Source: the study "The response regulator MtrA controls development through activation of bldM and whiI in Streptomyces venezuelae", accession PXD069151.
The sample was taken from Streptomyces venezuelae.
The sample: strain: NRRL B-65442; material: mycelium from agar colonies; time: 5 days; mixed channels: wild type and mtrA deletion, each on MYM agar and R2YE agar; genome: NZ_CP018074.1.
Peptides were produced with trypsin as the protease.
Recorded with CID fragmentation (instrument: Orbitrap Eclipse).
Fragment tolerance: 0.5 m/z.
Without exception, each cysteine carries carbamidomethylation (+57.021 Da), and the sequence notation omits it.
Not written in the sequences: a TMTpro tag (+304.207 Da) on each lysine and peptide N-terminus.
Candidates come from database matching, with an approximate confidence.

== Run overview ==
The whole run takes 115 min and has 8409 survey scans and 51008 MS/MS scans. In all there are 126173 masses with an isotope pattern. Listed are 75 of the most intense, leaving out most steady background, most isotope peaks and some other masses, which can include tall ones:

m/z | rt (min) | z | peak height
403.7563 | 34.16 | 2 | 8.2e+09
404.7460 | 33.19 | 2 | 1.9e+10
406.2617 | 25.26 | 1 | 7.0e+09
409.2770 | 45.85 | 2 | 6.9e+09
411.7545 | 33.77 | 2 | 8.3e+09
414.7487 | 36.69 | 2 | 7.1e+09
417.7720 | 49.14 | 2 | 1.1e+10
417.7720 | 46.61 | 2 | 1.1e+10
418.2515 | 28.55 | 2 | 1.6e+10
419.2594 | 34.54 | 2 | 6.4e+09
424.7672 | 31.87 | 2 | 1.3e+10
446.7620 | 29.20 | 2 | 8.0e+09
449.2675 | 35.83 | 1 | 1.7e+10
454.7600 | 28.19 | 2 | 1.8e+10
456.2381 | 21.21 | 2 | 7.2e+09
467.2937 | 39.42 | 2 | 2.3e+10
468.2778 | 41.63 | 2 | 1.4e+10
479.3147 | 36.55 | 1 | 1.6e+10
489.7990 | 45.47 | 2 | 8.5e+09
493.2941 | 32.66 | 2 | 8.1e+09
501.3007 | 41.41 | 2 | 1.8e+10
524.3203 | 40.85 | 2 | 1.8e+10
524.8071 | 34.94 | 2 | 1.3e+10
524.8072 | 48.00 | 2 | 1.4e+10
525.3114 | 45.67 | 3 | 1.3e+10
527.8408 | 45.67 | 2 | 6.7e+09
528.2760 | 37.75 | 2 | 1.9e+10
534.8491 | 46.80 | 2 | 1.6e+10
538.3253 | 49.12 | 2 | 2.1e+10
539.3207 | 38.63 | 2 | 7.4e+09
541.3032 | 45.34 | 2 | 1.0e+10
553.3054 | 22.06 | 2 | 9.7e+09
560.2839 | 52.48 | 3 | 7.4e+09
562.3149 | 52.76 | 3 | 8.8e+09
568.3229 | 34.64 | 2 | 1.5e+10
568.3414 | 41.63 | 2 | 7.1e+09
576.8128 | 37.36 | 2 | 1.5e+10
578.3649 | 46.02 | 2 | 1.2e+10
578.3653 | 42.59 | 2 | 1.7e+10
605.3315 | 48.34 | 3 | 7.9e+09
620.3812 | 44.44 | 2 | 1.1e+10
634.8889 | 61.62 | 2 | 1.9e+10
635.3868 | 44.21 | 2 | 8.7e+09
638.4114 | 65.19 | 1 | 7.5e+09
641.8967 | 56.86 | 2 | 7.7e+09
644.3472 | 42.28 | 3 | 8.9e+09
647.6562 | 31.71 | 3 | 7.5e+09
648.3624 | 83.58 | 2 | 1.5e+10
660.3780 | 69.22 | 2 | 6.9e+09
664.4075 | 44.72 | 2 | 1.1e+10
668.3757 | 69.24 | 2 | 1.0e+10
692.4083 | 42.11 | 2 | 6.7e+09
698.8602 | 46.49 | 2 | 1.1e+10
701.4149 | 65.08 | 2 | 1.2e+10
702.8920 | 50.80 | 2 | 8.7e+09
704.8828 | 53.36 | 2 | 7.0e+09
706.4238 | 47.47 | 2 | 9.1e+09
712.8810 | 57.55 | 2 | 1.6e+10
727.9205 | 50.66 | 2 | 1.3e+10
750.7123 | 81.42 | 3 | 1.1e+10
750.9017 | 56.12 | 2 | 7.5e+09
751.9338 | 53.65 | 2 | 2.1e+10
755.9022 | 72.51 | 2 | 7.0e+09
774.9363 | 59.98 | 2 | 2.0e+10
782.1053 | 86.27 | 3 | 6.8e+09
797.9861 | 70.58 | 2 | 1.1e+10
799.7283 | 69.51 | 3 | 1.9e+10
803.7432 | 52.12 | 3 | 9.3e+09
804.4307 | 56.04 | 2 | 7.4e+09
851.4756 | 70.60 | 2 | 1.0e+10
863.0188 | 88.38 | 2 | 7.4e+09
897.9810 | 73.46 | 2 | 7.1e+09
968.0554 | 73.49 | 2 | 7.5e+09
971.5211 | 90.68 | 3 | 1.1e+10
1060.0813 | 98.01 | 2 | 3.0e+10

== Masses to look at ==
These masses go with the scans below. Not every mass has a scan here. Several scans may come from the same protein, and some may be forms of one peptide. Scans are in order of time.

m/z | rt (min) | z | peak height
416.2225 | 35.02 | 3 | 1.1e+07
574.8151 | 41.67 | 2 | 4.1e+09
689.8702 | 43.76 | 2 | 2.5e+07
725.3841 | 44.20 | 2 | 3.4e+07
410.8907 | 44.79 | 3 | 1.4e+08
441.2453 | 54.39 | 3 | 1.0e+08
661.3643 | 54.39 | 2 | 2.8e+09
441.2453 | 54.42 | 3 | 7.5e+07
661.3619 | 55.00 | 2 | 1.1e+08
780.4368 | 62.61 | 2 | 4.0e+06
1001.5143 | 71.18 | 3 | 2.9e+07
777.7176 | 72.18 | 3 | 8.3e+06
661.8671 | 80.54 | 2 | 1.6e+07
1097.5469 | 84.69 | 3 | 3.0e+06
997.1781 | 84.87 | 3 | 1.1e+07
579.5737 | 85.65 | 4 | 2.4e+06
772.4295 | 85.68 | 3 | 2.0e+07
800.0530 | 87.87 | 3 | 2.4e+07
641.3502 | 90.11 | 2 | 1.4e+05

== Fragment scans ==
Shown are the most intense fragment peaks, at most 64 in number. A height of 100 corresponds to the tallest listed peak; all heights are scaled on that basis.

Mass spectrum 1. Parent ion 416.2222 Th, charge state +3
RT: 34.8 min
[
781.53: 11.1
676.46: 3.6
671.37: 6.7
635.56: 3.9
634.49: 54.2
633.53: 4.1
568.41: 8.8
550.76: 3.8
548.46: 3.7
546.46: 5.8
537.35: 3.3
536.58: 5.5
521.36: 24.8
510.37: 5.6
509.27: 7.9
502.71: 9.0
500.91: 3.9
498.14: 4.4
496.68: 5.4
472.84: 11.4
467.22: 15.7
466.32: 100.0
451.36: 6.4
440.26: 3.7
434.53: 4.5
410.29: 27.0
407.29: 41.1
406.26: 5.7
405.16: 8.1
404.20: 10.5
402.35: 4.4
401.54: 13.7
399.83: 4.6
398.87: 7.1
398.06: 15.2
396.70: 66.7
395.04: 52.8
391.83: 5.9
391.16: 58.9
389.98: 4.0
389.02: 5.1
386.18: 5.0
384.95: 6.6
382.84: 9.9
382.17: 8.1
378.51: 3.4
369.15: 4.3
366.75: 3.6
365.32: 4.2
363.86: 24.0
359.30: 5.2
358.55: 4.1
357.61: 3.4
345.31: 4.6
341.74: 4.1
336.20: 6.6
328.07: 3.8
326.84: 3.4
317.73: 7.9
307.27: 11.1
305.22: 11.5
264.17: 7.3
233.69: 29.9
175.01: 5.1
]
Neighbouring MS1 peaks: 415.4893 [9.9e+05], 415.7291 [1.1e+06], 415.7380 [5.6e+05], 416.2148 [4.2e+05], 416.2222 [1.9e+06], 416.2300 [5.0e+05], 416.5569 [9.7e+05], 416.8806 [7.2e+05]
Suggested sequence: TDLM[+15.9949]PGHR [high, 85%]
Source protein: Proteasome protein (DEJ50_25350, A0A5P2DEM1)
Marked peaks:
[
781.53: 11.1 "b4"
676.46: 3.6 "none"
671.37: 6.7 "none"
635.56: 3.9 "b3 isotope"
634.49: 54.2 "b3"
633.53: 4.1 "none"
568.41: 8.8 "none"
550.76: 3.8 "none"
548.46: 3.7 "none"
546.46: 5.8 "none"
537.35: 3.3 "none"
536.58: 5.5 "none"
521.36: 24.8 "b2"
510.37: 5.6 "none"
509.27: 7.9 "none"
502.71: 9.0 "none"
500.91: 3.9 "none"
498.14: 4.4 "none"
496.68: 5.4 "none"
472.84: 11.4 "none"
467.22: 15.7 "y4 isotope"
466.32: 100.0 "y4"
451.36: 6.4 "none"
440.26: 3.7 "none"
434.53: 4.5 "none"
410.29: 27.0 "precursor-H2O+++"
407.29: 41.1 "none"
406.26: 5.7 "none"
405.16: 8.1 "none"
404.20: 10.5 "none"
402.35: 4.4 "none"
401.54: 13.7 "none"
399.83: 4.6 "none"
398.87: 7.1 "none"
398.06: 15.2 "none"
396.70: 66.7 "none"
395.04: 52.8 "none"
391.83: 5.9 "none"
391.16: 58.9 "b4++"
389.98: 4.0 "none"
389.02: 5.1 "none"
386.18: 5.0 "none"
384.95: 6.6 "none"
382.84: 9.9 "none"
382.17: 8.1 "none"
378.51: 3.4 "none"
369.15: 4.3 "y3"
366.75: 3.6 "none"
365.32: 4.2 "none"
363.86: 24.0 "y6++"
359.30: 5.2 "none"
358.55: 4.1 "none"
357.61: 3.4 "none"
345.31: 4.6 "none"
341.74: 4.1 "none"
336.20: 6.6 "none"
328.07: 3.8 "none"
326.84: 3.4 "none"
317.73: 7.9 "none"
307.27: 11.1 "y5++"
305.22: 11.5 "none"
264.17: 7.3 "none"
233.69: 29.9 "y4++"
175.01: 5.1 "none"
]

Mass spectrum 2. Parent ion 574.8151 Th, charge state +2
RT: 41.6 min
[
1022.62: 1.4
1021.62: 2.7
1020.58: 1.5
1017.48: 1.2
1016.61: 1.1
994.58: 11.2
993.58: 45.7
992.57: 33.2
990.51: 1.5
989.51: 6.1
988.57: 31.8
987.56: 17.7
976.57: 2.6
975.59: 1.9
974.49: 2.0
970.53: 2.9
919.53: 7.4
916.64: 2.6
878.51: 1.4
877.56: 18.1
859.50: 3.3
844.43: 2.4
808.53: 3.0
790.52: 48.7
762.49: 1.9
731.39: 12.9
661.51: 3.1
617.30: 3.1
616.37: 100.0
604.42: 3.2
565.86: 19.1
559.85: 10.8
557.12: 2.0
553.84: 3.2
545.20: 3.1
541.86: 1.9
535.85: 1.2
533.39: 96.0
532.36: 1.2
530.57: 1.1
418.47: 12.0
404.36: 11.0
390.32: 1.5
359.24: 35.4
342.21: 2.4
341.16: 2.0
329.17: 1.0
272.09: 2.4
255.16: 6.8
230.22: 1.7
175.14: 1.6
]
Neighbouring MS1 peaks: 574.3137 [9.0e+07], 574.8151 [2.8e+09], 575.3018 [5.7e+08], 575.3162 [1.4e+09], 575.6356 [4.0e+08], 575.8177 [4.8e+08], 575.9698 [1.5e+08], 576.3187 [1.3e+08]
Suggested sequence: LDAGESPR [very high, 99%]
Source protein: UDP-glucose 4-epimerase (galE, A0A5P2AVK3)
Marked peaks:
[
1022.62: 1.4 "none"
1021.62: 2.7 "none"
1020.58: 1.5 "none"
1017.48: 1.2 "none"
1016.61: 1.1 "none"
994.58: 11.2 "none"
993.58: 45.7 "none"
992.57: 33.2 "none"
990.51: 1.5 "none"
989.51: 6.1 "none"
988.57: 31.8 "none"
987.56: 17.7 "none"
976.57: 2.6 "none"
975.59: 1.9 "none"
974.49: 2.0 "b7"
970.53: 2.9 "none"
919.53: 7.4 "none"
916.64: 2.6 "none"
878.51: 1.4 "b6 isotope"
877.56: 18.1 "b6"
859.50: 3.3 "b6-H2O"
844.43: 2.4 "none"
808.53: 3.0 "none"
790.52: 48.7 "b5"
762.49: 1.9 "none"
731.39: 12.9 "y7"
661.51: 3.1 "b4"
617.30: 3.1 "y6 isotope"
616.37: 100.0 "y6"
604.42: 3.2 "b3"
565.86: 19.1 "precursor-H2O++"
559.85: 10.8 "none"
557.12: 2.0 "none"
553.84: 3.2 "none"
545.20: 3.1 "y5"
541.86: 1.9 "none"
535.85: 1.2 "none"
533.39: 96.0 "b2"
532.36: 1.2 "none"
530.57: 1.1 "none"
418.47: 12.0 "b1"
404.36: 11.0 "none"
390.32: 1.5 "a1"
359.24: 35.4 "y3"
342.21: 2.4 "y3-NH3"
341.16: 2.0 "y3-H2O"
329.17: 1.0 "none"
272.09: 2.4 "y2"
255.16: 6.8 "y2-NH3"
230.22: 1.7 "none"
175.14: 1.6 "y1"
]

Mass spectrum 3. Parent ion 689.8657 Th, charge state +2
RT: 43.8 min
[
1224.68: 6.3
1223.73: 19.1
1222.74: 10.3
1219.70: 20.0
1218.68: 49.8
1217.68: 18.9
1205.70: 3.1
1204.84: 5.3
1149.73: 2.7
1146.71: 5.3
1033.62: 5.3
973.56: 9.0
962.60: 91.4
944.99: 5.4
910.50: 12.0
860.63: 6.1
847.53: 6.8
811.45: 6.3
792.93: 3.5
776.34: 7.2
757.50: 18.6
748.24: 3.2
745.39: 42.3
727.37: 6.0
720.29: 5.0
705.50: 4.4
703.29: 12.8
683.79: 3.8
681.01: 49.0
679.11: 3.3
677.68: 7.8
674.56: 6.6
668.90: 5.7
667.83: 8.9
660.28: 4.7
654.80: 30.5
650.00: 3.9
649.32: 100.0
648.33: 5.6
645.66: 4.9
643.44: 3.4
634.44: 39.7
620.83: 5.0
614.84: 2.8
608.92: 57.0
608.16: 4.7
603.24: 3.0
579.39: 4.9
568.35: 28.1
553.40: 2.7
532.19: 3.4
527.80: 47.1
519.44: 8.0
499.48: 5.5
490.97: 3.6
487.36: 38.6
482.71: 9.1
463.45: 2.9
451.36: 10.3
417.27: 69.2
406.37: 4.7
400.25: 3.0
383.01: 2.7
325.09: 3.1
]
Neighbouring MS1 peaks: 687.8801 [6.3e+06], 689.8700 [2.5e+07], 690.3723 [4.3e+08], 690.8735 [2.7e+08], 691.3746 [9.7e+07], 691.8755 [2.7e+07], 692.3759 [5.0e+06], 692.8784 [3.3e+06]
Suggested sequence: TLDAAADAGNR [very high, 99%]
Source protein: PIG-L domain-containing protein (DEJ50_02280, A0A5P2CYK1)
Marked peaks:
[
1224.68: 6.3 "none"
1223.73: 19.1 "none"
1222.74: 10.3 "none"
1219.70: 20.0 "none"
1218.68: 49.8 "none"
1217.68: 18.9 "none"
1205.70: 3.1 "none"
1204.84: 5.3 "none"
1149.73: 2.7 "none"
1146.71: 5.3 "none"
1033.62: 5.3 "b8"
973.56: 9.0 "y10"
962.60: 91.4 "b7"
944.99: 5.4 "none"
910.50: 12.0 "none"
860.63: 6.1 "none"
847.53: 6.8 "b6"
811.45: 6.3 "none"
792.93: 3.5 "none"
776.34: 7.2 "none"
757.50: 18.6 "none"
748.24: 3.2 "none"
745.39: 42.3 "y8"
727.37: 6.0 "y8-H2O"
720.29: 5.0 "none"
705.50: 4.4 "b4"
703.29: 12.8 "none"
683.79: 3.8 "none"
681.01: 49.0 "precursor-H2O++"
679.11: 3.3 "none"
677.68: 7.8 "none"
674.56: 6.6 "none"
668.90: 5.7 "none"
667.83: 8.9 "none"
660.28: 4.7 "none"
654.80: 30.5 "none"
650.00: 3.9 "none"
649.32: 100.0 "none"
648.33: 5.6 "none"
645.66: 4.9 "none"
643.44: 3.4 "none"
634.44: 39.7 "b3"
620.83: 5.0 "none"
614.84: 2.8 "none"
608.92: 57.0 "none"
608.16: 4.7 "none"
603.24: 3.0 "none"
579.39: 4.9 "none"
568.35: 28.1 "none"
553.40: 2.7 "none"
532.19: 3.4 "none"
527.80: 47.1 "none"
519.44: 8.0 "b2"
499.48: 5.5 "none"
490.97: 3.6 "none"
487.36: 38.6 "y10++"
482.71: 9.1 "none"
463.45: 2.9 "none"
451.36: 10.3 "none"
417.27: 69.2 "y4"
406.37: 4.7 "b1"
400.25: 3.0 "y4-NH3"
383.01: 2.7 "none"
325.09: 3.1 "none"
]

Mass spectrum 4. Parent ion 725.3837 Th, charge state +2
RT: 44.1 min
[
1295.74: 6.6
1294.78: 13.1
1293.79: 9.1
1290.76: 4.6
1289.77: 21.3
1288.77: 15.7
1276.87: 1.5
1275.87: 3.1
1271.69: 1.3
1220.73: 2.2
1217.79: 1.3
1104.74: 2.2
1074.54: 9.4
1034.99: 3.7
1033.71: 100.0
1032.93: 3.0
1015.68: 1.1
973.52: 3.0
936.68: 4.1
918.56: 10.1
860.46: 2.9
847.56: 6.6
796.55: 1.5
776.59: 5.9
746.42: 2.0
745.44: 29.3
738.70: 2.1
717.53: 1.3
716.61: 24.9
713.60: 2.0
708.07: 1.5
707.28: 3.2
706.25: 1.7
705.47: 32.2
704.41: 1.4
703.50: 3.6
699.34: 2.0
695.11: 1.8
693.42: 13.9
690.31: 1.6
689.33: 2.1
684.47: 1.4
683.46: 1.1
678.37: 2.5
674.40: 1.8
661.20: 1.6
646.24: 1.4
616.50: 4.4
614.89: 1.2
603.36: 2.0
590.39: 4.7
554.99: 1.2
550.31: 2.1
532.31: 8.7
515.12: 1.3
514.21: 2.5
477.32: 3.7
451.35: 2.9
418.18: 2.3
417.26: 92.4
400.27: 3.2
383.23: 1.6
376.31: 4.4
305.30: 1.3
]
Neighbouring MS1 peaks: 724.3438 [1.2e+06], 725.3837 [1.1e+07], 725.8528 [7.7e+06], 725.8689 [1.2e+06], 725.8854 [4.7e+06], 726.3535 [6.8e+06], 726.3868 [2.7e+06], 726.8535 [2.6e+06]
Compared with scan 3, the neutral mass is about 71.04 Da heavier. The peaks in common include that scan's y4, y8 and y10. Shifted by that mass: scan 3's b1 to 477.32 (b2 here), b2 to 590.39 (b3 here), b3 to 705.47 (b4 here), b4 to 776.59 (b5 here), b6 to 918.56 (b7 here).
Suggested sequence: ATLDAAADAGNR [very high, 99%]
Source protein: PIG-L domain-containing protein (DEJ50_02280, A0A5P2CYK1)
Marked peaks:
[
1295.74: 6.6 "none"
1294.78: 13.1 "none"
1293.79: 9.1 "none"
1290.76: 4.6 "none"
1289.77: 21.3 "none"
1288.77: 15.7 "none"
1276.87: 1.5 "none"
1275.87: 3.1 "none"
1271.69: 1.3 "none"
1220.73: 2.2 "none"
1217.79: 1.3 "none"
1104.74: 2.2 "b9"
1074.54: 9.4 "y11"
1034.99: 3.7 "none"
1033.71: 100.0 "b8"
1032.93: 3.0 "none"
1015.68: 1.1 "none"
973.52: 3.0 "y10"
936.68: 4.1 "none"
918.56: 10.1 "b7"
860.46: 2.9 "y9"
847.56: 6.6 "b6"
796.55: 1.5 "none"
776.59: 5.9 "b5"
746.42: 2.0 "y8 isotope"
745.44: 29.3 "y8"
738.70: 2.1 "none"
717.53: 1.3 "none"
716.61: 24.9 "precursor-H2O++"
713.60: 2.0 "none"
708.07: 1.5 "none"
707.28: 3.2 "none"
706.25: 1.7 "none"
705.47: 32.2 "b4"
704.41: 1.4 "none"
703.50: 3.6 "none"
699.34: 2.0 "none"
695.11: 1.8 "none"
693.42: 13.9 "none"
690.31: 1.6 "none"
689.33: 2.1 "none"
684.47: 1.4 "none"
683.46: 1.1 "none"
678.37: 2.5 "none"
674.40: 1.8 "none"
661.20: 1.6 "none"
646.24: 1.4 "none"
616.50: 4.4 "none"
614.89: 1.2 "none"
603.36: 2.0 "y6"
590.39: 4.7 "b3"
554.99: 1.2 "none"
550.31: 2.1 "none"
532.31: 8.7 "y5"
515.12: 1.3 "none"
514.21: 2.5 "y5-H2O"
477.32: 3.7 "b2"
451.35: 2.9 "none"
418.18: 2.3 "y4 isotope"
417.26: 92.4 "y4"
400.27: 3.2 "y4-NH3"
383.23: 1.6 "none"
376.31: 4.4 "b1"
305.30: 1.3 "none"
]

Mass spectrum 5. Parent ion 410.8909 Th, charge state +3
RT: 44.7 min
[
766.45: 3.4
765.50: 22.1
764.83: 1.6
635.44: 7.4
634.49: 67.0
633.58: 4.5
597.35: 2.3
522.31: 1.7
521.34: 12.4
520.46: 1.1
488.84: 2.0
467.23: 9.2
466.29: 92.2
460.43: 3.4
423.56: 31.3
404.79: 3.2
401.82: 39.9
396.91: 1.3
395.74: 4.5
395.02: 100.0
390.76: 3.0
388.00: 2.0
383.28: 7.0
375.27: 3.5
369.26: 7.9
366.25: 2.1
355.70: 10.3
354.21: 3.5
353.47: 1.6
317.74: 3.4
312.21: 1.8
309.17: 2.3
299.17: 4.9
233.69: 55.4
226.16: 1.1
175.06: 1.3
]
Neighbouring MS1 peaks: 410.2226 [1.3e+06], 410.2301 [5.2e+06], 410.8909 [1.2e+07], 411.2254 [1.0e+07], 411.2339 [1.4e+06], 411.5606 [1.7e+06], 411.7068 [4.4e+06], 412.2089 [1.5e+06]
Against scan 1, the neutral mass is about 15.99 Da lighter. Recurring here: that scan's b2, b3, y3, y4 and y4++. Shifted by that mass, divided by the ion's charge: that scan's b4 to 765.50, b4++ to 383.28, y5++ to 299.17, y6++ to 355.70.
Suggested sequence: TDLMPGHR [high, 95%]
Source protein: Proteasome protein (DEJ50_25350, A0A5P2DEM1)
Marked peaks:
[
766.45: 3.4 "b4 isotope"
765.50: 22.1 "b4"
764.83: 1.6 "none"
635.44: 7.4 "b3 isotope"
634.49: 67.0 "b3"
633.58: 4.5 "none"
597.35: 2.3 "y5"
522.31: 1.7 "b2 isotope"
521.34: 12.4 "b2"
520.46: 1.1 "none"
488.84: 2.0 "none"
467.23: 9.2 "y4 isotope"
466.29: 92.2 "y4"
460.43: 3.4 "b6++"
423.56: 31.3 "none"
404.79: 3.2 "none"
401.82: 39.9 "none"
396.91: 1.3 "none"
395.74: 4.5 "none"
395.02: 100.0 "none"
390.76: 3.0 "none"
388.00: 2.0 "none"
383.28: 7.0 "b4++"
375.27: 3.5 "none"
369.26: 7.9 "y3"
366.25: 2.1 "none"
355.70: 10.3 "y6++"
354.21: 3.5 "none"
353.47: 1.6 "none"
317.74: 3.4 "none"
312.21: 1.8 "y2"
309.17: 2.3 "none"
299.17: 4.9 "y5++"
233.69: 55.4 "y4++"
226.16: 1.1 "none"
175.06: 1.3 "none"
]

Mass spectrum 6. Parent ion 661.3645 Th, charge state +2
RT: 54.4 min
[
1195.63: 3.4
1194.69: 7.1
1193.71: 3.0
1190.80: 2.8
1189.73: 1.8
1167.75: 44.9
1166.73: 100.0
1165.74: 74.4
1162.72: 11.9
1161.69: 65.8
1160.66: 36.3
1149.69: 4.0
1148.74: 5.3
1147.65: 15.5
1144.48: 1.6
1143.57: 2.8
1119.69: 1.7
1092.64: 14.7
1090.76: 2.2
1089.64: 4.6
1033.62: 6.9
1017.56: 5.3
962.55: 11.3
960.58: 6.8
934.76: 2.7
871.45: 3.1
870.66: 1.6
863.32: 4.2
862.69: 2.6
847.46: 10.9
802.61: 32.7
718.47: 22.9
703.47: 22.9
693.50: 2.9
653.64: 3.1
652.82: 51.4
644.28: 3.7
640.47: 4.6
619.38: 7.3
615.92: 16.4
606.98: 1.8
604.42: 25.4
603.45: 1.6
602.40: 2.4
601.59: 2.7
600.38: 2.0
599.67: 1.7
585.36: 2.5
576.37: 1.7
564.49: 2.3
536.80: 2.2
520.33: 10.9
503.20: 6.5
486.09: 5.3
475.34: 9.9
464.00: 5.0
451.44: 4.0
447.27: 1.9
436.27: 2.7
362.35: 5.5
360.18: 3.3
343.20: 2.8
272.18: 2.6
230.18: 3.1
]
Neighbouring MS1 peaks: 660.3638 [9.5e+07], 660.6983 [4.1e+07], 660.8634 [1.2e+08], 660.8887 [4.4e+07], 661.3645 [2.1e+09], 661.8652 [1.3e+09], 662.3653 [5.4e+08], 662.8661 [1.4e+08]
Suggested sequence: GLEVVCANR [very high, 99%]
Source protein: Homoserine kinase (thrB, A0A5P2D2G8)
Marked peaks:
[
1195.63: 3.4 "none"
1194.69: 7.1 "none"
1193.71: 3.0 "none"
1190.80: 2.8 "none"
1189.73: 1.8 "none"
1167.75: 44.9 "none"
1166.73: 100.0 "none"
1165.74: 74.4 "none"
1162.72: 11.9 "none"
1161.69: 65.8 "none"
1160.66: 36.3 "none"
1149.69: 4.0 "none"
1148.74: 5.3 "b8 isotope"
1147.65: 15.5 "b8"
1144.48: 1.6 "none"
1143.57: 2.8 "none"
1119.69: 1.7 "none"
1092.64: 14.7 "none"
1090.76: 2.2 "none"
1089.64: 4.6 "none"
1033.62: 6.9 "b7"
1017.56: 5.3 "none"
962.55: 11.3 "b6"
960.58: 6.8 "y8"
934.76: 2.7 "none"
871.45: 3.1 "none"
870.66: 1.6 "none"
863.32: 4.2 "none"
862.69: 2.6 "none"
847.46: 10.9 "y7"
802.61: 32.7 "b5"
718.47: 22.9 "y6"
703.47: 22.9 "b4"
693.50: 2.9 "none"
653.64: 3.1 "none"
652.82: 51.4 "precursor-H2O++"
644.28: 3.7 "none"
640.47: 4.6 "none"
619.38: 7.3 "y5"
615.92: 16.4 "none"
606.98: 1.8 "none"
604.42: 25.4 "b3"
603.45: 1.6 "none"
602.40: 2.4 "none"
601.59: 2.7 "none"
600.38: 2.0 "none"
599.67: 1.7 "none"
585.36: 2.5 "none"
576.37: 1.7 "none"
564.49: 2.3 "none"
536.80: 2.2 "none"
520.33: 10.9 "y4"
503.20: 6.5 "y4-NH3"
486.09: 5.3 "none"
475.34: 9.9 "b2"
464.00: 5.0 "none"
451.44: 4.0 "none"
447.27: 1.9 "none"
436.27: 2.7 "none"
362.35: 5.5 "b1"
360.18: 3.3 "y3"
343.20: 2.8 "y3-NH3"
272.18: 2.6 "y2-NH3"
230.18: 3.1 "none"
]

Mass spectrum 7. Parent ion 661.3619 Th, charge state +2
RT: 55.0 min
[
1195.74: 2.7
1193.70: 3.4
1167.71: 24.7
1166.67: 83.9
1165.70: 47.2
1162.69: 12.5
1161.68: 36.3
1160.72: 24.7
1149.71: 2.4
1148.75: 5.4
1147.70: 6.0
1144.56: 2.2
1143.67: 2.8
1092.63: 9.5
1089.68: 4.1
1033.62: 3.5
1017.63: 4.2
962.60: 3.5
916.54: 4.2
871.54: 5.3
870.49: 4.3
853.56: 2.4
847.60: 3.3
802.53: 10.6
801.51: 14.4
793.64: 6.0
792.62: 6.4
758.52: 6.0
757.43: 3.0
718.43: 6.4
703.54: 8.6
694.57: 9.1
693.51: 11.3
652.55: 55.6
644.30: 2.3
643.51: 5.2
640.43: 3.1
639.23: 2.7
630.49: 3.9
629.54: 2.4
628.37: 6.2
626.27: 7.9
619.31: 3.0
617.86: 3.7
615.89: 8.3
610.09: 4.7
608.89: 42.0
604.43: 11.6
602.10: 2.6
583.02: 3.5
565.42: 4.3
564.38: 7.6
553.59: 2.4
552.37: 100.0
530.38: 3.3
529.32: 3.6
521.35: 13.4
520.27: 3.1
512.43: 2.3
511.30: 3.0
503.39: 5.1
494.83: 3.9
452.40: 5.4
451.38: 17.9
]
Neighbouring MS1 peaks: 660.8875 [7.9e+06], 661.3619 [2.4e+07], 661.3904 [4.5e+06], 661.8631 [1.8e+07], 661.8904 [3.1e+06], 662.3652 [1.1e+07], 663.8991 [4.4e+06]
The same precursor as scan 6. Recurring here: that scan's b4, b6, b7, b8, y4, y5, y6 and y7.
Suggested sequence: GLEVVCANR [high, 90%]
Source protein: Homoserine kinase (thrB, A0A5P2D2G8)
Marked peaks:
[
1195.74: 2.7 "none"
1193.70: 3.4 "none"
1167.71: 24.7 "none"
1166.67: 83.9 "none"
1165.70: 47.2 "none"
1162.69: 12.5 "none"
1161.68: 36.3 "none"
1160.72: 24.7 "none"
1149.71: 2.4 "none"
1148.75: 5.4 "b8 isotope"
1147.70: 6.0 "b8"
1144.56: 2.2 "none"
1143.67: 2.8 "none"
1092.63: 9.5 "none"
1089.68: 4.1 "none"
1033.62: 3.5 "b7"
1017.63: 4.2 "none"
962.60: 3.5 "b6"
916.54: 4.2 "none"
871.54: 5.3 "none"
870.49: 4.3 "none"
853.56: 2.4 "none"
847.60: 3.3 "y7"
802.53: 10.6 "none"
801.51: 14.4 "none"
793.64: 6.0 "none"
792.62: 6.4 "none"
758.52: 6.0 "none"
757.43: 3.0 "none"
718.43: 6.4 "y6"
703.54: 8.6 "b4"
694.57: 9.1 "none"
693.51: 11.3 "none"
652.55: 55.6 "precursor-H2O++"
644.30: 2.3 "none"
643.51: 5.2 "none"
640.43: 3.1 "none"
639.23: 2.7 "none"
630.49: 3.9 "none"
629.54: 2.4 "none"
628.37: 6.2 "none"
626.27: 7.9 "none"
619.31: 3.0 "y5"
617.86: 3.7 "none"
615.89: 8.3 "none"
610.09: 4.7 "none"
608.89: 42.0 "none"
604.43: 11.6 "b3"
602.10: 2.6 "none"
583.02: 3.5 "none"
565.42: 4.3 "none"
564.38: 7.6 "none"
553.59: 2.4 "none"
552.37: 100.0 "none"
530.38: 3.3 "none"
529.32: 3.6 "none"
521.35: 13.4 "none"
520.27: 3.1 "y4"
512.43: 2.3 "none"
511.30: 3.0 "none"
503.39: 5.1 "none"
494.83: 3.9 "none"
452.40: 5.4 "none"
451.38: 17.9 "none"
]

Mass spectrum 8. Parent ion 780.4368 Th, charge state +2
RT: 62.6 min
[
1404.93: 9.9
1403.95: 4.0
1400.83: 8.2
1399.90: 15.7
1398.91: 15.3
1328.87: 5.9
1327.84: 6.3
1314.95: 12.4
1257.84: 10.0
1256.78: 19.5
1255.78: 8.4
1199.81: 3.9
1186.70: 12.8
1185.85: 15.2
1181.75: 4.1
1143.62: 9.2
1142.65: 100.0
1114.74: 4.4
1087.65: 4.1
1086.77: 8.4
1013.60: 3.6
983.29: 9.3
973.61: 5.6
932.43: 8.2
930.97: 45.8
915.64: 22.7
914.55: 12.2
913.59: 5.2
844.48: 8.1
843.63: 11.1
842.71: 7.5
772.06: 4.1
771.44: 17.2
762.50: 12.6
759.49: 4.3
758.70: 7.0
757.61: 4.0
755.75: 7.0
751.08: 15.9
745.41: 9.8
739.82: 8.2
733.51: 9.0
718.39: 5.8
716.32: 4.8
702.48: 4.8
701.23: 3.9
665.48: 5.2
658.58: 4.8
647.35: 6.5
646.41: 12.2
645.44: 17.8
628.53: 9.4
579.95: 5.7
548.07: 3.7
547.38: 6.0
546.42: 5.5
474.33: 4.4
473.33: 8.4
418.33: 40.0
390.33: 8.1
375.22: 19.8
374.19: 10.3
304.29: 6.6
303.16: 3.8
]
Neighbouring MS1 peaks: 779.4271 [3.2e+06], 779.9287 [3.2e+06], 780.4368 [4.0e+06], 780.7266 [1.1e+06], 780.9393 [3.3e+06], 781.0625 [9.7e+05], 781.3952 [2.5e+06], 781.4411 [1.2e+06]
Suggested sequence: no confident match

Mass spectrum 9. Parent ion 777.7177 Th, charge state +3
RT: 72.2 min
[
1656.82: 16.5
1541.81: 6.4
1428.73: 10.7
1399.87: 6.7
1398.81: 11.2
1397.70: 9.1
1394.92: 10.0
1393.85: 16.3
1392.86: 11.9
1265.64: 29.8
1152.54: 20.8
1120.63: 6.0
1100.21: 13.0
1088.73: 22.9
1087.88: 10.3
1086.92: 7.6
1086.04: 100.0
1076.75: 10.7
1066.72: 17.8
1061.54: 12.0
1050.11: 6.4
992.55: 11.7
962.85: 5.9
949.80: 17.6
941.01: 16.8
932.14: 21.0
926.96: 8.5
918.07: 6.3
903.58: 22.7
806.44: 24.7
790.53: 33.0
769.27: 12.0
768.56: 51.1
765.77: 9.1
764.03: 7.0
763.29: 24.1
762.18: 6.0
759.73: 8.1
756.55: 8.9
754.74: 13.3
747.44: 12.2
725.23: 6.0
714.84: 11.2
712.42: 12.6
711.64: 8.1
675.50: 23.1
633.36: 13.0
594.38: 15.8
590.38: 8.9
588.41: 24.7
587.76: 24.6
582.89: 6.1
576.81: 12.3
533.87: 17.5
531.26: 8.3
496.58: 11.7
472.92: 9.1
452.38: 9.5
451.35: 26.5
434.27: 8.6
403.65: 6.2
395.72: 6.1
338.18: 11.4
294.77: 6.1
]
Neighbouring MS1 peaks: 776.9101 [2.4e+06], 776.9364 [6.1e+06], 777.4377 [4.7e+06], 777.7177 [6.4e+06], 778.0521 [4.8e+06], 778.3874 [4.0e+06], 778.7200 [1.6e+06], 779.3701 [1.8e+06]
Suggested sequence: ECPDWCIYIDSHK [very high, 99%]
Source protein: NADH-quinone oxidoreductase subunit I (DEJ46_16230, A0A5P2B2D6)
Marked peaks:
[
1656.82: 16.5 "b10"
1541.81: 6.4 "b9"
1428.73: 10.7 "b8"
1399.87: 6.7 "none"
1398.81: 11.2 "none"
1397.70: 9.1 "none"
1394.92: 10.0 "none"
1393.85: 16.3 "none"
1392.86: 11.9 "none"
1265.64: 29.8 "b7"
1152.54: 20.8 "b6"
1120.63: 6.0 "none"
1100.21: 13.0 "none"
1088.73: 22.9 "none"
1087.88: 10.3 "none"
1086.92: 7.6 "none"
1086.04: 100.0 "none"
1076.75: 10.7 "none"
1066.72: 17.8 "y6"
1061.54: 12.0 "none"
1050.11: 6.4 "none"
992.55: 11.7 "b5"
962.85: 5.9 "none"
949.80: 17.6 "y12++"
941.01: 16.8 "none"
932.14: 21.0 "b12-H2O++"
926.96: 8.5 "none"
918.07: 6.3 "none"
903.58: 22.7 "y5"
806.44: 24.7 "b4"
790.53: 33.0 "y4"
769.27: 12.0 "none"
768.56: 51.1 "none"
765.77: 9.1 "none"
764.03: 7.0 "none"
763.29: 24.1 "none"
762.18: 6.0 "none"
759.73: 8.1 "none"
756.55: 8.9 "none"
754.74: 13.3 "none"
747.44: 12.2 "none"
725.23: 6.0 "none"
714.84: 11.2 "b8++"
712.42: 12.6 "none"
711.64: 8.1 "none"
675.50: 23.1 "y3"
633.36: 13.0 "b7++"
594.38: 15.8 "b2"
590.38: 8.9 "y7++"
588.41: 24.7 "y2"
587.76: 24.6 "none"
582.89: 6.1 "none"
576.81: 12.3 "b6++"
533.87: 17.5 "y6++"
531.26: 8.3 "none"
496.58: 11.7 "none"
472.92: 9.1 "none"
452.38: 9.5 "y1 isotope"
451.35: 26.5 "y1"
434.27: 8.6 "b1"
403.65: 6.2 "none"
395.72: 6.1 "y4++"
338.18: 11.4 "y3++"
294.77: 6.1 "y2++"
]

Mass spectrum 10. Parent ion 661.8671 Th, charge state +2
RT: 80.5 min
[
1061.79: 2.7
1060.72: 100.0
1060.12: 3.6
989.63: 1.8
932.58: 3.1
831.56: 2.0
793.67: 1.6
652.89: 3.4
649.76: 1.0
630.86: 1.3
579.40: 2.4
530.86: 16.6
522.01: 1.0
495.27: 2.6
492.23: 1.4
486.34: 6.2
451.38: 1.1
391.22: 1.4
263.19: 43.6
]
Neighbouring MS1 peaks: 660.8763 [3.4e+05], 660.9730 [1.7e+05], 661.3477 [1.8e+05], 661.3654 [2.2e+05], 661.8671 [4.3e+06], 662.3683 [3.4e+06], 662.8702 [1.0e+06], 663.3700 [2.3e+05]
Suggested sequence: IVQDATGAPF [low, 45%] or LVQDATGAPF [low, 45%]
Leucine and isoleucine cannot be told apart here.
Source protein: Proteasome protein (DEJ50_25350, A0A5P2DEM1)
Marked peaks for the leading candidate:
[
1061.79: 2.7 "b8 isotope"
1060.72: 100.0 "b8"
1060.12: 3.6 "none"
989.63: 1.8 "b7"
932.58: 3.1 "b6"
831.56: 2.0 "b5"
793.67: 1.6 "none"
652.89: 3.4 "precursor-H2O++"
649.76: 1.0 "none"
630.86: 1.3 "none"
579.40: 2.4 "none"
530.86: 16.6 "b8++"
522.01: 1.0 "none"
495.27: 2.6 "none"
492.23: 1.4 "none"
486.34: 6.2 "none"
451.38: 1.1 "none"
391.22: 1.4 "y4"
263.19: 43.6 "y2"
]

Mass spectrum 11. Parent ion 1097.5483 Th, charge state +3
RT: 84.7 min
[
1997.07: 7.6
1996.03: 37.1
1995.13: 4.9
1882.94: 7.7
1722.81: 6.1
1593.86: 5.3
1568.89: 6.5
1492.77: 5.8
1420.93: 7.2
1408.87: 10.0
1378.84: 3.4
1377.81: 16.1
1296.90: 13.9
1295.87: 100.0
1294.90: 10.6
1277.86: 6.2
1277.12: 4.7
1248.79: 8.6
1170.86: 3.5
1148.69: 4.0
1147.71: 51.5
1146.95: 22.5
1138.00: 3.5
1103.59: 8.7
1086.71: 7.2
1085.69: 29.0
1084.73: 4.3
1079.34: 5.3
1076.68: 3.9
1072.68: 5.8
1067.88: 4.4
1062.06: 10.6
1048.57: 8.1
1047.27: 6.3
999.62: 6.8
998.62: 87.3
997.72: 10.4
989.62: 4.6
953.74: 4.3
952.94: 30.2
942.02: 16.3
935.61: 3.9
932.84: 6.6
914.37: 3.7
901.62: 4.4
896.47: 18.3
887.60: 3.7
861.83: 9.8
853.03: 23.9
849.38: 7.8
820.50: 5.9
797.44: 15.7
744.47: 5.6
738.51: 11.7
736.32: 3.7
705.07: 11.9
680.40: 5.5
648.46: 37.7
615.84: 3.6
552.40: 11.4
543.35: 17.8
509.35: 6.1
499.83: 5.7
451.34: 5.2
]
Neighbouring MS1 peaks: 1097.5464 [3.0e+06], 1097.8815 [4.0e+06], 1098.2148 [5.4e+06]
Suggested sequence: GM[+15.9949]PDVDLVTEDTECLPLSPYGETK [very high, 99%]
Source protein: UDP-glucose 4-epimerase (galE, A0A5P2AVK3)
Marked peaks:
[
1997.07: 7.6 "b15 isotope"
1996.03: 37.1 "b15"
1995.13: 4.9 "none"
1882.94: 7.7 "b14"
1722.81: 6.1 "b13"
1593.86: 5.3 "b12"
1568.89: 6.5 "y11"
1492.77: 5.8 "b11"
1420.93: 7.2 "b23++"
1408.87: 10.0 "y10"
1378.84: 3.4 "b10 isotope"
1377.81: 16.1 "b10"
1296.90: 13.9 "y9 isotope"
1295.87: 100.0 "y9"
1294.90: 10.6 "none"
1277.86: 6.2 "none"
1277.12: 4.7 "none"
1248.79: 8.6 "b9"
1170.86: 3.5 "none"
1148.69: 4.0 "b8 isotope"
1147.71: 51.5 "b8"
1146.95: 22.5 "b18++"
1138.00: 3.5 "none"
1103.59: 8.7 "b17++"
1086.71: 7.2 "y7 isotope"
1085.69: 29.0 "y7"
1084.73: 4.3 "none"
1079.34: 5.3 "none"
1076.68: 3.9 "none"
1072.68: 5.8 "y16++"
1067.88: 4.4 "none"
1062.06: 10.6 "none"
1048.57: 8.1 "b7"
1047.27: 6.3 "b16++"
999.62: 6.8 "y6 isotope"
998.62: 87.3 "y6"
997.72: 10.4 "none"
989.62: 4.6 "b15-H2O++"
953.74: 4.3 "none"
952.94: 30.2 "none"
942.02: 16.3 "b14++"
935.61: 3.9 "b6"
932.84: 6.6 "none"
914.37: 3.7 "none"
901.62: 4.4 "y5"
896.47: 18.3 "none"
887.60: 3.7 "none"
861.83: 9.8 "b13++"
853.03: 23.9 "b13-H2O++"
849.38: 7.8 "none"
820.50: 5.9 "b5"
797.44: 15.7 "b12++"
744.47: 5.6 "none"
738.51: 11.7 "y4"
736.32: 3.7 "none"
705.07: 11.9 "y10++"
680.40: 5.5 "none"
648.46: 37.7 "y9++"
615.84: 3.6 "none"
552.40: 11.4 "y2"
543.35: 17.8 "y7++"
509.35: 6.1 "b2"
499.83: 5.7 "y6++"
451.34: 5.2 "none"
]

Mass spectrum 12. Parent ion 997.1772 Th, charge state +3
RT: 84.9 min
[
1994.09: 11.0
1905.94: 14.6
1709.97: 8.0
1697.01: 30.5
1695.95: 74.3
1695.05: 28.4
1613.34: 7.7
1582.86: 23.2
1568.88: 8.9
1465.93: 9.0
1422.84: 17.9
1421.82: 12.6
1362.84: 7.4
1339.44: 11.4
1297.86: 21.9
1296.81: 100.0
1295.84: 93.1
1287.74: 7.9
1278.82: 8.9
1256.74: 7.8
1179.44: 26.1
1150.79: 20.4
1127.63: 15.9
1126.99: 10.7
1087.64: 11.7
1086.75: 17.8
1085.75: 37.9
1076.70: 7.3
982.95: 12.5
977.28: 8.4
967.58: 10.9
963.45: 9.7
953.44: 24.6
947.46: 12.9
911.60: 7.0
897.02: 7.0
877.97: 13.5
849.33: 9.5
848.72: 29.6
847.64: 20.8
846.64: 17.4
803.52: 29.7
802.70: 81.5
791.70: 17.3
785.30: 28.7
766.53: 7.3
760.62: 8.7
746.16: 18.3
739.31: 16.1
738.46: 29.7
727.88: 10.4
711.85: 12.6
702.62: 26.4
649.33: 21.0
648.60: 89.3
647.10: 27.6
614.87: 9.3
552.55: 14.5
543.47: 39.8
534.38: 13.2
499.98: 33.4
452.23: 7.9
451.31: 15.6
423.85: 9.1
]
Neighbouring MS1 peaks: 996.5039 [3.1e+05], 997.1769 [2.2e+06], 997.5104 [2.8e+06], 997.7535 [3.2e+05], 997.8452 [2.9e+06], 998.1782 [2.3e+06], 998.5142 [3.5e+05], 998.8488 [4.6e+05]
Relative to scan 11, the neutral mass is about 301.11 Da lighter. Recurring here: scan 11's y2, y4, y6++, y7, y7++, y9, y9++ and y11. Shifted by that mass, divided by the ion's charge: scan 11's b8 to 846.64 (b5 here), b9 to 947.46 (b6 here), b10 to 1076.70 (b7 here), b12++ to 647.10 (b9++ here), b13 to 1421.82 (b10 here).
Suggested sequence: DVDLVTEDTECLPLSPYGETK [very high, 99%]
Source protein: UDP-glucose 4-epimerase (galE, A0A5P2AVK3)
Marked peaks:
[
1994.09: 11.0 "none"
1905.94: 14.6 "none"
1709.97: 8.0 "none"
1697.01: 30.5 "none"
1695.95: 74.3 "none"
1695.05: 28.4 "b12"
1613.34: 7.7 "none"
1582.86: 23.2 "none"
1568.88: 8.9 "y11"
1465.93: 9.0 "none"
1422.84: 17.9 "none"
1421.82: 12.6 "b10"
1362.84: 7.4 "none"
1339.44: 11.4 "none"
1297.86: 21.9 "none"
1296.81: 100.0 "none"
1295.84: 93.1 "y9"
1287.74: 7.9 "none"
1278.82: 8.9 "y9-NH3"
1256.74: 7.8 "none"
1179.44: 26.1 "none"
1150.79: 20.4 "none"
1127.63: 15.9 "none"
1126.99: 10.7 "b17++"
1087.64: 11.7 "none"
1086.75: 17.8 "y7 isotope"
1085.75: 37.9 "y7"
1076.70: 7.3 "b7"
982.95: 12.5 "none"
977.28: 8.4 "none"
967.58: 10.9 "none"
963.45: 9.7 "none"
953.44: 24.6 "b14++"
947.46: 12.9 "b6"
911.60: 7.0 "none"
897.02: 7.0 "none"
877.97: 13.5 "none"
849.33: 9.5 "none"
848.72: 29.6 "none"
847.64: 20.8 "none"
846.64: 17.4 "b5"
803.52: 29.7 "none"
802.70: 81.5 "none"
791.70: 17.3 "b11++"
785.30: 28.7 "y11++"
766.53: 7.3 "none"
760.62: 8.7 "none"
746.16: 18.3 "none"
739.31: 16.1 "y4 isotope"
738.46: 29.7 "y4"
727.88: 10.4 "none"
711.85: 12.6 "b10++"
702.62: 26.4 "b10-H2O++"
649.33: 21.0 "none"
648.60: 89.3 "y9++"
647.10: 27.6 "b9++"
614.87: 9.3 "none"
552.55: 14.5 "y2"
543.47: 39.8 "y7++"
534.38: 13.2 "none"
499.98: 33.4 "y6++"
452.23: 7.9 "none"
451.31: 15.6 "y1"
423.85: 9.1 "none"
]

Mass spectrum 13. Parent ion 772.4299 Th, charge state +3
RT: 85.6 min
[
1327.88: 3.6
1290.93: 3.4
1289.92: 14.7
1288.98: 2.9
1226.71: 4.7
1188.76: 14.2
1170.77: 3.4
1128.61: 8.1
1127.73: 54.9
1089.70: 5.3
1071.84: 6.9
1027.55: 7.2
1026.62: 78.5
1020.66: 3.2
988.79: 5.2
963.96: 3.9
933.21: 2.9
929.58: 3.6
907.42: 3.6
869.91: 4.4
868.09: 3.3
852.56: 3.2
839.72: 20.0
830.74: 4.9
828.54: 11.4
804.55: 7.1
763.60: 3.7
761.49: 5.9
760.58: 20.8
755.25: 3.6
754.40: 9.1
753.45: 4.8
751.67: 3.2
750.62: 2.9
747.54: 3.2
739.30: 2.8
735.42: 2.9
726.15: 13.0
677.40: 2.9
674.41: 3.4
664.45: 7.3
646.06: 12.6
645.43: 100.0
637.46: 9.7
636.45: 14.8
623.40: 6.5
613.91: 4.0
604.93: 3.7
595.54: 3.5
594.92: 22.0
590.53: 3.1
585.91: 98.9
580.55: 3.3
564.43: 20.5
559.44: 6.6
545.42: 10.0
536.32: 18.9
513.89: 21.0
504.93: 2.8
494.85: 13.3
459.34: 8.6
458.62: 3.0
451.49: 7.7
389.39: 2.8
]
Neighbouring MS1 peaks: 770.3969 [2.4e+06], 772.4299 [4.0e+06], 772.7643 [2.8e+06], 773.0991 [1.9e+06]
Suggested sequence: DLGVDLATITPSGPDGIITR [high, 90%]
Source protein: Dihydrolipoamide acetyltransferase component of pyruvate dehydrogenase complex (DEJ47_19440, A0A5P2BMD6)
Marked peaks:
[
1327.88: 3.6 "y13"
1290.93: 3.4 "none"
1289.92: 14.7 "none"
1288.98: 2.9 "none"
1226.71: 4.7 "y12"
1188.76: 14.2 "none"
1170.77: 3.4 "none"
1128.61: 8.1 "none"
1127.73: 54.9 "none"
1089.70: 5.3 "b8"
1071.84: 6.9 "none"
1027.55: 7.2 "none"
1026.62: 78.5 "none"
1020.66: 3.2 "b18++"
988.79: 5.2 "none"
963.96: 3.9 "none"
933.21: 2.9 "none"
929.58: 3.6 "none"
907.42: 3.6 "none"
869.91: 4.4 "none"
868.09: 3.3 "none"
852.56: 3.2 "none"
839.72: 20.0 "none"
830.74: 4.9 "none"
828.54: 11.4 "y8"
804.55: 7.1 "b5"
763.60: 3.7 "none"
761.49: 5.9 "none"
760.58: 20.8 "none"
755.25: 3.6 "y7-NH3 isotope"
754.40: 9.1 "y7-NH3"
753.45: 4.8 "y7-H2O"
751.67: 3.2 "none"
750.62: 2.9 "none"
747.54: 3.2 "none"
739.30: 2.8 "none"
735.42: 2.9 "none"
726.15: 13.0 "none"
677.40: 2.9 "none"
674.41: 3.4 "y6"
664.45: 7.3 "y13++"
646.06: 12.6 "none"
645.43: 100.0 "none"
637.46: 9.7 "none"
636.45: 14.8 "none"
623.40: 6.5 "none"
613.91: 4.0 "y12++"
604.93: 3.7 "none"
595.54: 3.5 "none"
594.92: 22.0 "none"
590.53: 3.1 "b3"
585.91: 98.9 "none"
580.55: 3.3 "none"
564.43: 20.5 "none"
559.44: 6.6 "y5"
545.42: 10.0 "b8++"
536.32: 18.9 "none"
513.89: 21.0 "none"
504.93: 2.8 "none"
494.85: 13.3 "b7++"
459.34: 8.6 "b6++"
458.62: 3.0 "none"
451.49: 7.7 "none"
389.39: 2.8 "y3"
]

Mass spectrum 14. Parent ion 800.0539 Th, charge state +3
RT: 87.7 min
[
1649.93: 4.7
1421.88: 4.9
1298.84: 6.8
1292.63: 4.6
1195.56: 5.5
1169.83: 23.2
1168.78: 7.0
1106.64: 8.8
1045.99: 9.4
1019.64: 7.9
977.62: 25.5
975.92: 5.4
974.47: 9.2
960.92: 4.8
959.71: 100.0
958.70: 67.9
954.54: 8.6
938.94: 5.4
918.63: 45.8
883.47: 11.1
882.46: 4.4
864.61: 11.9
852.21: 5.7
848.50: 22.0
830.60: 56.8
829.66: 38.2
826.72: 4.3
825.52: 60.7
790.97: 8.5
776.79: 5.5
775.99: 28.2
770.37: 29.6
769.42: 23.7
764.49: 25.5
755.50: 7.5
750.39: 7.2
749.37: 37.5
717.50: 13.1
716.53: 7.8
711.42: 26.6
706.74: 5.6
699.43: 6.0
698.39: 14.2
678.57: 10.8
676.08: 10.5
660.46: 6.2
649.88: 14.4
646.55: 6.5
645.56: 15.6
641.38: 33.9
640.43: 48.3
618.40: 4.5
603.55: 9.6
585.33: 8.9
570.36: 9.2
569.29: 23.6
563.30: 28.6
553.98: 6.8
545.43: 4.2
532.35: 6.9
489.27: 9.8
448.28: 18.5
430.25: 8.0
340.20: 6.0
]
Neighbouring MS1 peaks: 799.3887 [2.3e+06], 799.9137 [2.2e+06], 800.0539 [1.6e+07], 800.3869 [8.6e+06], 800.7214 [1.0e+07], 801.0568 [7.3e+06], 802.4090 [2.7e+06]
Suggested sequence: NLAGGFLEEDAEVWDSADR [very high, 99%]
Source protein: TesB-like acyl-CoA thioesterase 3 (DEJ46_11745, A0A5P2B3H7)
Marked peaks:
[
1649.93: 4.7 "b13"
1421.88: 4.9 "b11"
1298.84: 6.8 "none"
1292.63: 4.6 "y11"
1195.56: 5.5 "none"
1169.83: 23.2 "none"
1168.78: 7.0 "none"
1106.64: 8.8 "b8"
1045.99: 9.4 "b17-H2O++"
1019.64: 7.9 "b16++"
977.62: 25.5 "b7"
975.92: 5.4 "b15++"
974.47: 9.2 "none"
960.92: 4.8 "none"
959.71: 100.0 "b7-H2O"
958.70: 67.9 "none"
954.54: 8.6 "none"
938.94: 5.4 "none"
918.63: 45.8 "b14++"
883.47: 11.1 "none"
882.46: 4.4 "none"
864.61: 11.9 "b6"
852.21: 5.7 "none"
848.50: 22.0 "y7"
830.60: 56.8 "none"
829.66: 38.2 "none"
826.72: 4.3 "none"
825.52: 60.7 "b13++"
790.97: 8.5 "none"
776.79: 5.5 "none"
775.99: 28.2 "b12++"
770.37: 29.6 "none"
769.42: 23.7 "none"
764.49: 25.5 "none"
755.50: 7.5 "none"
750.39: 7.2 "y6 isotope"
749.37: 37.5 "y6"
717.50: 13.1 "b5"
716.53: 7.8 "none"
711.42: 26.6 "y12++ or b11++"
706.74: 5.6 "none"
699.43: 6.0 "none"
698.39: 14.2 "none"
678.57: 10.8 "none"
676.08: 10.5 "b10++"
660.46: 6.2 "b4"
649.88: 14.4 "none"
646.55: 6.5 "none"
645.56: 15.6 "none"
641.38: 33.9 "none"
640.43: 48.3 "none"
618.40: 4.5 "b9++"
603.55: 9.6 "b3"
585.33: 8.9 "b3-H2O"
570.36: 9.2 "none"
569.29: 23.6 "none"
563.30: 28.6 "y5"
553.98: 6.8 "b8++"
545.43: 4.2 "none"
532.35: 6.9 "b2"
489.27: 9.8 "y8++ or b7++"
448.28: 18.5 "y4"
430.25: 8.0 "y4-H2O"
340.20: 6.0 "none"
]

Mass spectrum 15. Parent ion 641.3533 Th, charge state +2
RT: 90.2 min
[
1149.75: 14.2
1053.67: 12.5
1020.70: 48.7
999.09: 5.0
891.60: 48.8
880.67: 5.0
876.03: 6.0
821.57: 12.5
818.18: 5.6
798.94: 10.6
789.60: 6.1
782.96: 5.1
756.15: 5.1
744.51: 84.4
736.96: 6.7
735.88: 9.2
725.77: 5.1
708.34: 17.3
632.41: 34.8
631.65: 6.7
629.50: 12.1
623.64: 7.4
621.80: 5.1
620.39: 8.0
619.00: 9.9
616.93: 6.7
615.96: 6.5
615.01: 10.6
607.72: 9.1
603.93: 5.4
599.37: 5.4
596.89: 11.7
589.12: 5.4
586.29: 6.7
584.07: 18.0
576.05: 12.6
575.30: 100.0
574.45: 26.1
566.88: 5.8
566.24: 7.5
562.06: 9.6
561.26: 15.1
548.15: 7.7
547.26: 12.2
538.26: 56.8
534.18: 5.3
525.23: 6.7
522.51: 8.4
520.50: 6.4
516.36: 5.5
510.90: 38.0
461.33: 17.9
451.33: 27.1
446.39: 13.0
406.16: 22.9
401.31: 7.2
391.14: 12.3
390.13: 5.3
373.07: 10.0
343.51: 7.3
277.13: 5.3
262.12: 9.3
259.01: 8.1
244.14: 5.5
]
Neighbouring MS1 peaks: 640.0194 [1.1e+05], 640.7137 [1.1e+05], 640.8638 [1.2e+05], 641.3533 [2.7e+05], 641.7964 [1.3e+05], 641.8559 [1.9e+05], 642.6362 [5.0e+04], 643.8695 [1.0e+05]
Suggested sequence: GVIGLFEEN [very high, 99%]
Source protein: NADH-quinone oxidoreductase subunit I (DEJ46_16230, A0A5P2B2D6)
Marked peaks:
[
1149.75: 14.2 "b8"
1053.67: 12.5 "none"
1020.70: 48.7 "b7"
999.09: 5.0 "none"
891.60: 48.8 "b6"
880.67: 5.0 "none"
876.03: 6.0 "none"
821.57: 12.5 "y7"
818.18: 5.6 "none"
798.94: 10.6 "none"
789.60: 6.1 "none"
782.96: 5.1 "none"
756.15: 5.1 "none"
744.51: 84.4 "b5"
736.96: 6.7 "none"
735.88: 9.2 "none"
725.77: 5.1 "none"
708.34: 17.3 "y6"
632.41: 34.8 "precursor-H2O++"
631.65: 6.7 "none"
629.50: 12.1 "none"
623.64: 7.4 "none"
621.80: 5.1 "none"
620.39: 8.0 "none"
619.00: 9.9 "none"
616.93: 6.7 "none"
615.96: 6.5 "none"
615.01: 10.6 "none"
607.72: 9.1 "none"
603.93: 5.4 "none"
599.37: 5.4 "none"
596.89: 11.7 "none"
589.12: 5.4 "none"
586.29: 6.7 "none"
584.07: 18.0 "none"
576.05: 12.6 "none"
575.30: 100.0 "none"
574.45: 26.1 "b3"
566.88: 5.8 "none"
566.24: 7.5 "none"
562.06: 9.6 "none"
561.26: 15.1 "none"
548.15: 7.7 "none"
547.26: 12.2 "none"
538.26: 56.8 "y4"
534.18: 5.3 "none"
525.23: 6.7 "none"
522.51: 8.4 "none"
520.50: 6.4 "none"
516.36: 5.5 "none"
510.90: 38.0 "none"
461.33: 17.9 "b2"
451.33: 27.1 "none"
446.39: 13.0 "none"
406.16: 22.9 "none"
401.31: 7.2 "none"
391.14: 12.3 "y3"
390.13: 5.3 "none"
373.07: 10.0 "none"
343.51: 7.3 "none"
277.13: 5.3 "none"
262.12: 9.3 "y2"
259.01: 8.1 "none"
244.14: 5.5 "y2-H2O"
]

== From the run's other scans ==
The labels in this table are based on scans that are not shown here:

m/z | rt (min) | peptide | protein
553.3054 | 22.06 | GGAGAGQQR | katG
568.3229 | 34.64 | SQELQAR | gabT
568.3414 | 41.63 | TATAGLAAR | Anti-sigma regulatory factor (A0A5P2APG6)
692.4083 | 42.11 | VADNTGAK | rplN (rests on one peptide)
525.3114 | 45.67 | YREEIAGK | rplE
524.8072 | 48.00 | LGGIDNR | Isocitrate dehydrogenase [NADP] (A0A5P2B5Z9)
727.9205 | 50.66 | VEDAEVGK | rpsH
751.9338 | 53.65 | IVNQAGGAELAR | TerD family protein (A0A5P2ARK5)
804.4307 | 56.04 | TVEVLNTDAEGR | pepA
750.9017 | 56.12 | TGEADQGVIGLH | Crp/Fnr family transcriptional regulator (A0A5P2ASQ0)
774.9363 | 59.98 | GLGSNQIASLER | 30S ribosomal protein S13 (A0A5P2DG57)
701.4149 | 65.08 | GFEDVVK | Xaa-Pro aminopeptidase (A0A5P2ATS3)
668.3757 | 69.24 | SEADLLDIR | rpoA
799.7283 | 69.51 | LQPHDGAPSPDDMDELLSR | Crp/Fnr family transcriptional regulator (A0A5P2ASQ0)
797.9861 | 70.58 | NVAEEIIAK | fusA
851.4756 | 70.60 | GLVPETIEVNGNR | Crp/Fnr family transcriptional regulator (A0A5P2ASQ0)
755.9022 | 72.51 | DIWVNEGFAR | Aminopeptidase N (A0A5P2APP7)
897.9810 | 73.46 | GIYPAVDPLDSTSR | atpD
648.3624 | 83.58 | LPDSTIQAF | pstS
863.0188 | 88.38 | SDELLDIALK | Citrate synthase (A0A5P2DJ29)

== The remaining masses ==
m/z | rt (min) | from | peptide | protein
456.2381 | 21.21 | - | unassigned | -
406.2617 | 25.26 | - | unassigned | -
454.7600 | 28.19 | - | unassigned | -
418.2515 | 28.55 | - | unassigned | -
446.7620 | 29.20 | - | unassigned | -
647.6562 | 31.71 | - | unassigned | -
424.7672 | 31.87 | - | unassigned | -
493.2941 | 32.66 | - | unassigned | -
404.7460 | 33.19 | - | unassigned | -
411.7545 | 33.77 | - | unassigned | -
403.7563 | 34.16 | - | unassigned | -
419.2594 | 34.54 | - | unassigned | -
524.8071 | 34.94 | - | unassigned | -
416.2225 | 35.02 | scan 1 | TDLM[+15.9949]PGHR | Proteasome protein (A0A5P2DEM1)
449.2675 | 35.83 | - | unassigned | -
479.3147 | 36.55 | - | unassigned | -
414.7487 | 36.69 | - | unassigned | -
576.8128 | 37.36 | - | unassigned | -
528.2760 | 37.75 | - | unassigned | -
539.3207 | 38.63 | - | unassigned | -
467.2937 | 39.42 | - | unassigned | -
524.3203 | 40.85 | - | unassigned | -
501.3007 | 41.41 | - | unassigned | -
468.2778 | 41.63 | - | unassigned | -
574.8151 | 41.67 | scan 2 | LDAGESPR | galE
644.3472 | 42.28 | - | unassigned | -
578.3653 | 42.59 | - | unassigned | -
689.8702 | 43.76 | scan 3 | TLDAAADAGNR | PIG-L domain-containing protein (A0A5P2CYK1)
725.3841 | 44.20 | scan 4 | ATLDAAADAGNR | PIG-L domain-containing protein (A0A5P2CYK1)
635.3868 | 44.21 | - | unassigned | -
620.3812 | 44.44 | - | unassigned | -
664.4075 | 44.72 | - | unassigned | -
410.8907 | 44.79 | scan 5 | TDLMPGHR | Proteasome protein (A0A5P2DEM1)
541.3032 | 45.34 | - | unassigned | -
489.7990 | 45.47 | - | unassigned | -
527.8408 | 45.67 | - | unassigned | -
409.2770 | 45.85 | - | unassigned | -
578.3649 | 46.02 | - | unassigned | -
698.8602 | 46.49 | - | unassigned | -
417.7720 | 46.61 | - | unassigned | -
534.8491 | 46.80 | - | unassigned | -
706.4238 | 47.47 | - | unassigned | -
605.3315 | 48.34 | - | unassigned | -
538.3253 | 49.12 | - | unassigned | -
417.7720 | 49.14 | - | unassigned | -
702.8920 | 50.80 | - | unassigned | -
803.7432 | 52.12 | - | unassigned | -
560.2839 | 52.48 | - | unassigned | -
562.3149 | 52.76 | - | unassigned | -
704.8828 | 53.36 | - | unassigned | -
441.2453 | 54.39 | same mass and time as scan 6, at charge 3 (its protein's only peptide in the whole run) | GLEVVCANR | thrB (rests on one peptide)
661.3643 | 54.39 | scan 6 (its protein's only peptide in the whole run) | GLEVVCANR | thrB (rests on one peptide)
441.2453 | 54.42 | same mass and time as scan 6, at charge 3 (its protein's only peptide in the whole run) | GLEVVCANR | thrB (rests on one peptide)
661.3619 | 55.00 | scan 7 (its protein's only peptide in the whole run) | GLEVVCANR | thrB (rests on one peptide)
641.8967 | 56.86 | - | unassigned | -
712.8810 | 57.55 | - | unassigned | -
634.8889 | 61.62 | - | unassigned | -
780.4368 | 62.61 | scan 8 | unassigned | -
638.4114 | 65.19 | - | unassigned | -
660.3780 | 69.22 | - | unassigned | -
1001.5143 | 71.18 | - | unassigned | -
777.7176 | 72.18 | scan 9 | ECPDWCIYIDSHK | NADH-quinone oxidoreductase subunit I (A0A5P2B2D6)
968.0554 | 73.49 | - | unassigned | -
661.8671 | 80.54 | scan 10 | IVQDATGAPF (I or L uncertain) | Proteasome protein (A0A5P2DEM1)
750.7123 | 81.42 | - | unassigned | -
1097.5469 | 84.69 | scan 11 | GM[+15.9949]PDVDLVTEDTECLPLSPYGETK | galE
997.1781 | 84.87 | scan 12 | DVDLVTEDTECLPLSPYGETK | galE
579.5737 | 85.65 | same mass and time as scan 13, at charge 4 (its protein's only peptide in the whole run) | DLGVDLATITPSGPDGIITR | Dihydrolipoamide acetyltransferase component of pyruvate dehydrogenase complex (A0A5P2BMD6) (rests on one peptide)
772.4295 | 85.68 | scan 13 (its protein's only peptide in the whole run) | DLGVDLATITPSGPDGIITR | Dihydrolipoamide acetyltransferase component of pyruvate dehydrogenase complex (A0A5P2BMD6) (rests on one peptide)
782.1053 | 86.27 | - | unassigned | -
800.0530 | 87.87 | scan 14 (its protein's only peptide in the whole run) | NLAGGFLEEDAEVWDSADR | TesB-like acyl-CoA thioesterase 3 (A0A5P2B3H7) (rests on one peptide)
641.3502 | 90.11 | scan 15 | GVIGLFEEN | NADH-quinone oxidoreductase subunit I (A0A5P2B2D6)
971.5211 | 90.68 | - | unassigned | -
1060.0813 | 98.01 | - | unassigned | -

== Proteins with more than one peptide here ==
- Scans 1, 5 and 10: 2 peptides of Proteasome protein (DEJ50_25350, A0A5P2DEM1). These scans cover residues 98-107 and 163-170 of its 312 residues.
- Scans 2, 11 and 12: 3 peptides of UDP-glucose 4-epimerase (galE, A0A5P2AVK3). These scans cover residues 122-145 and 195-202 of its 330 residues.
- Scans 3 and 4: 2 peptides of PIG-L domain-containing protein (DEJ50_02280, A0A5P2CYK1). These scans cover residues 161-172 of its 265 residues.
- Scans 9 and 15: 2 peptides of NADH-quinone oxidoreductase subunit I (DEJ46_16230, A0A5P2B2D6). These scans cover residues 23-31 and 41-53 of its 179 residues.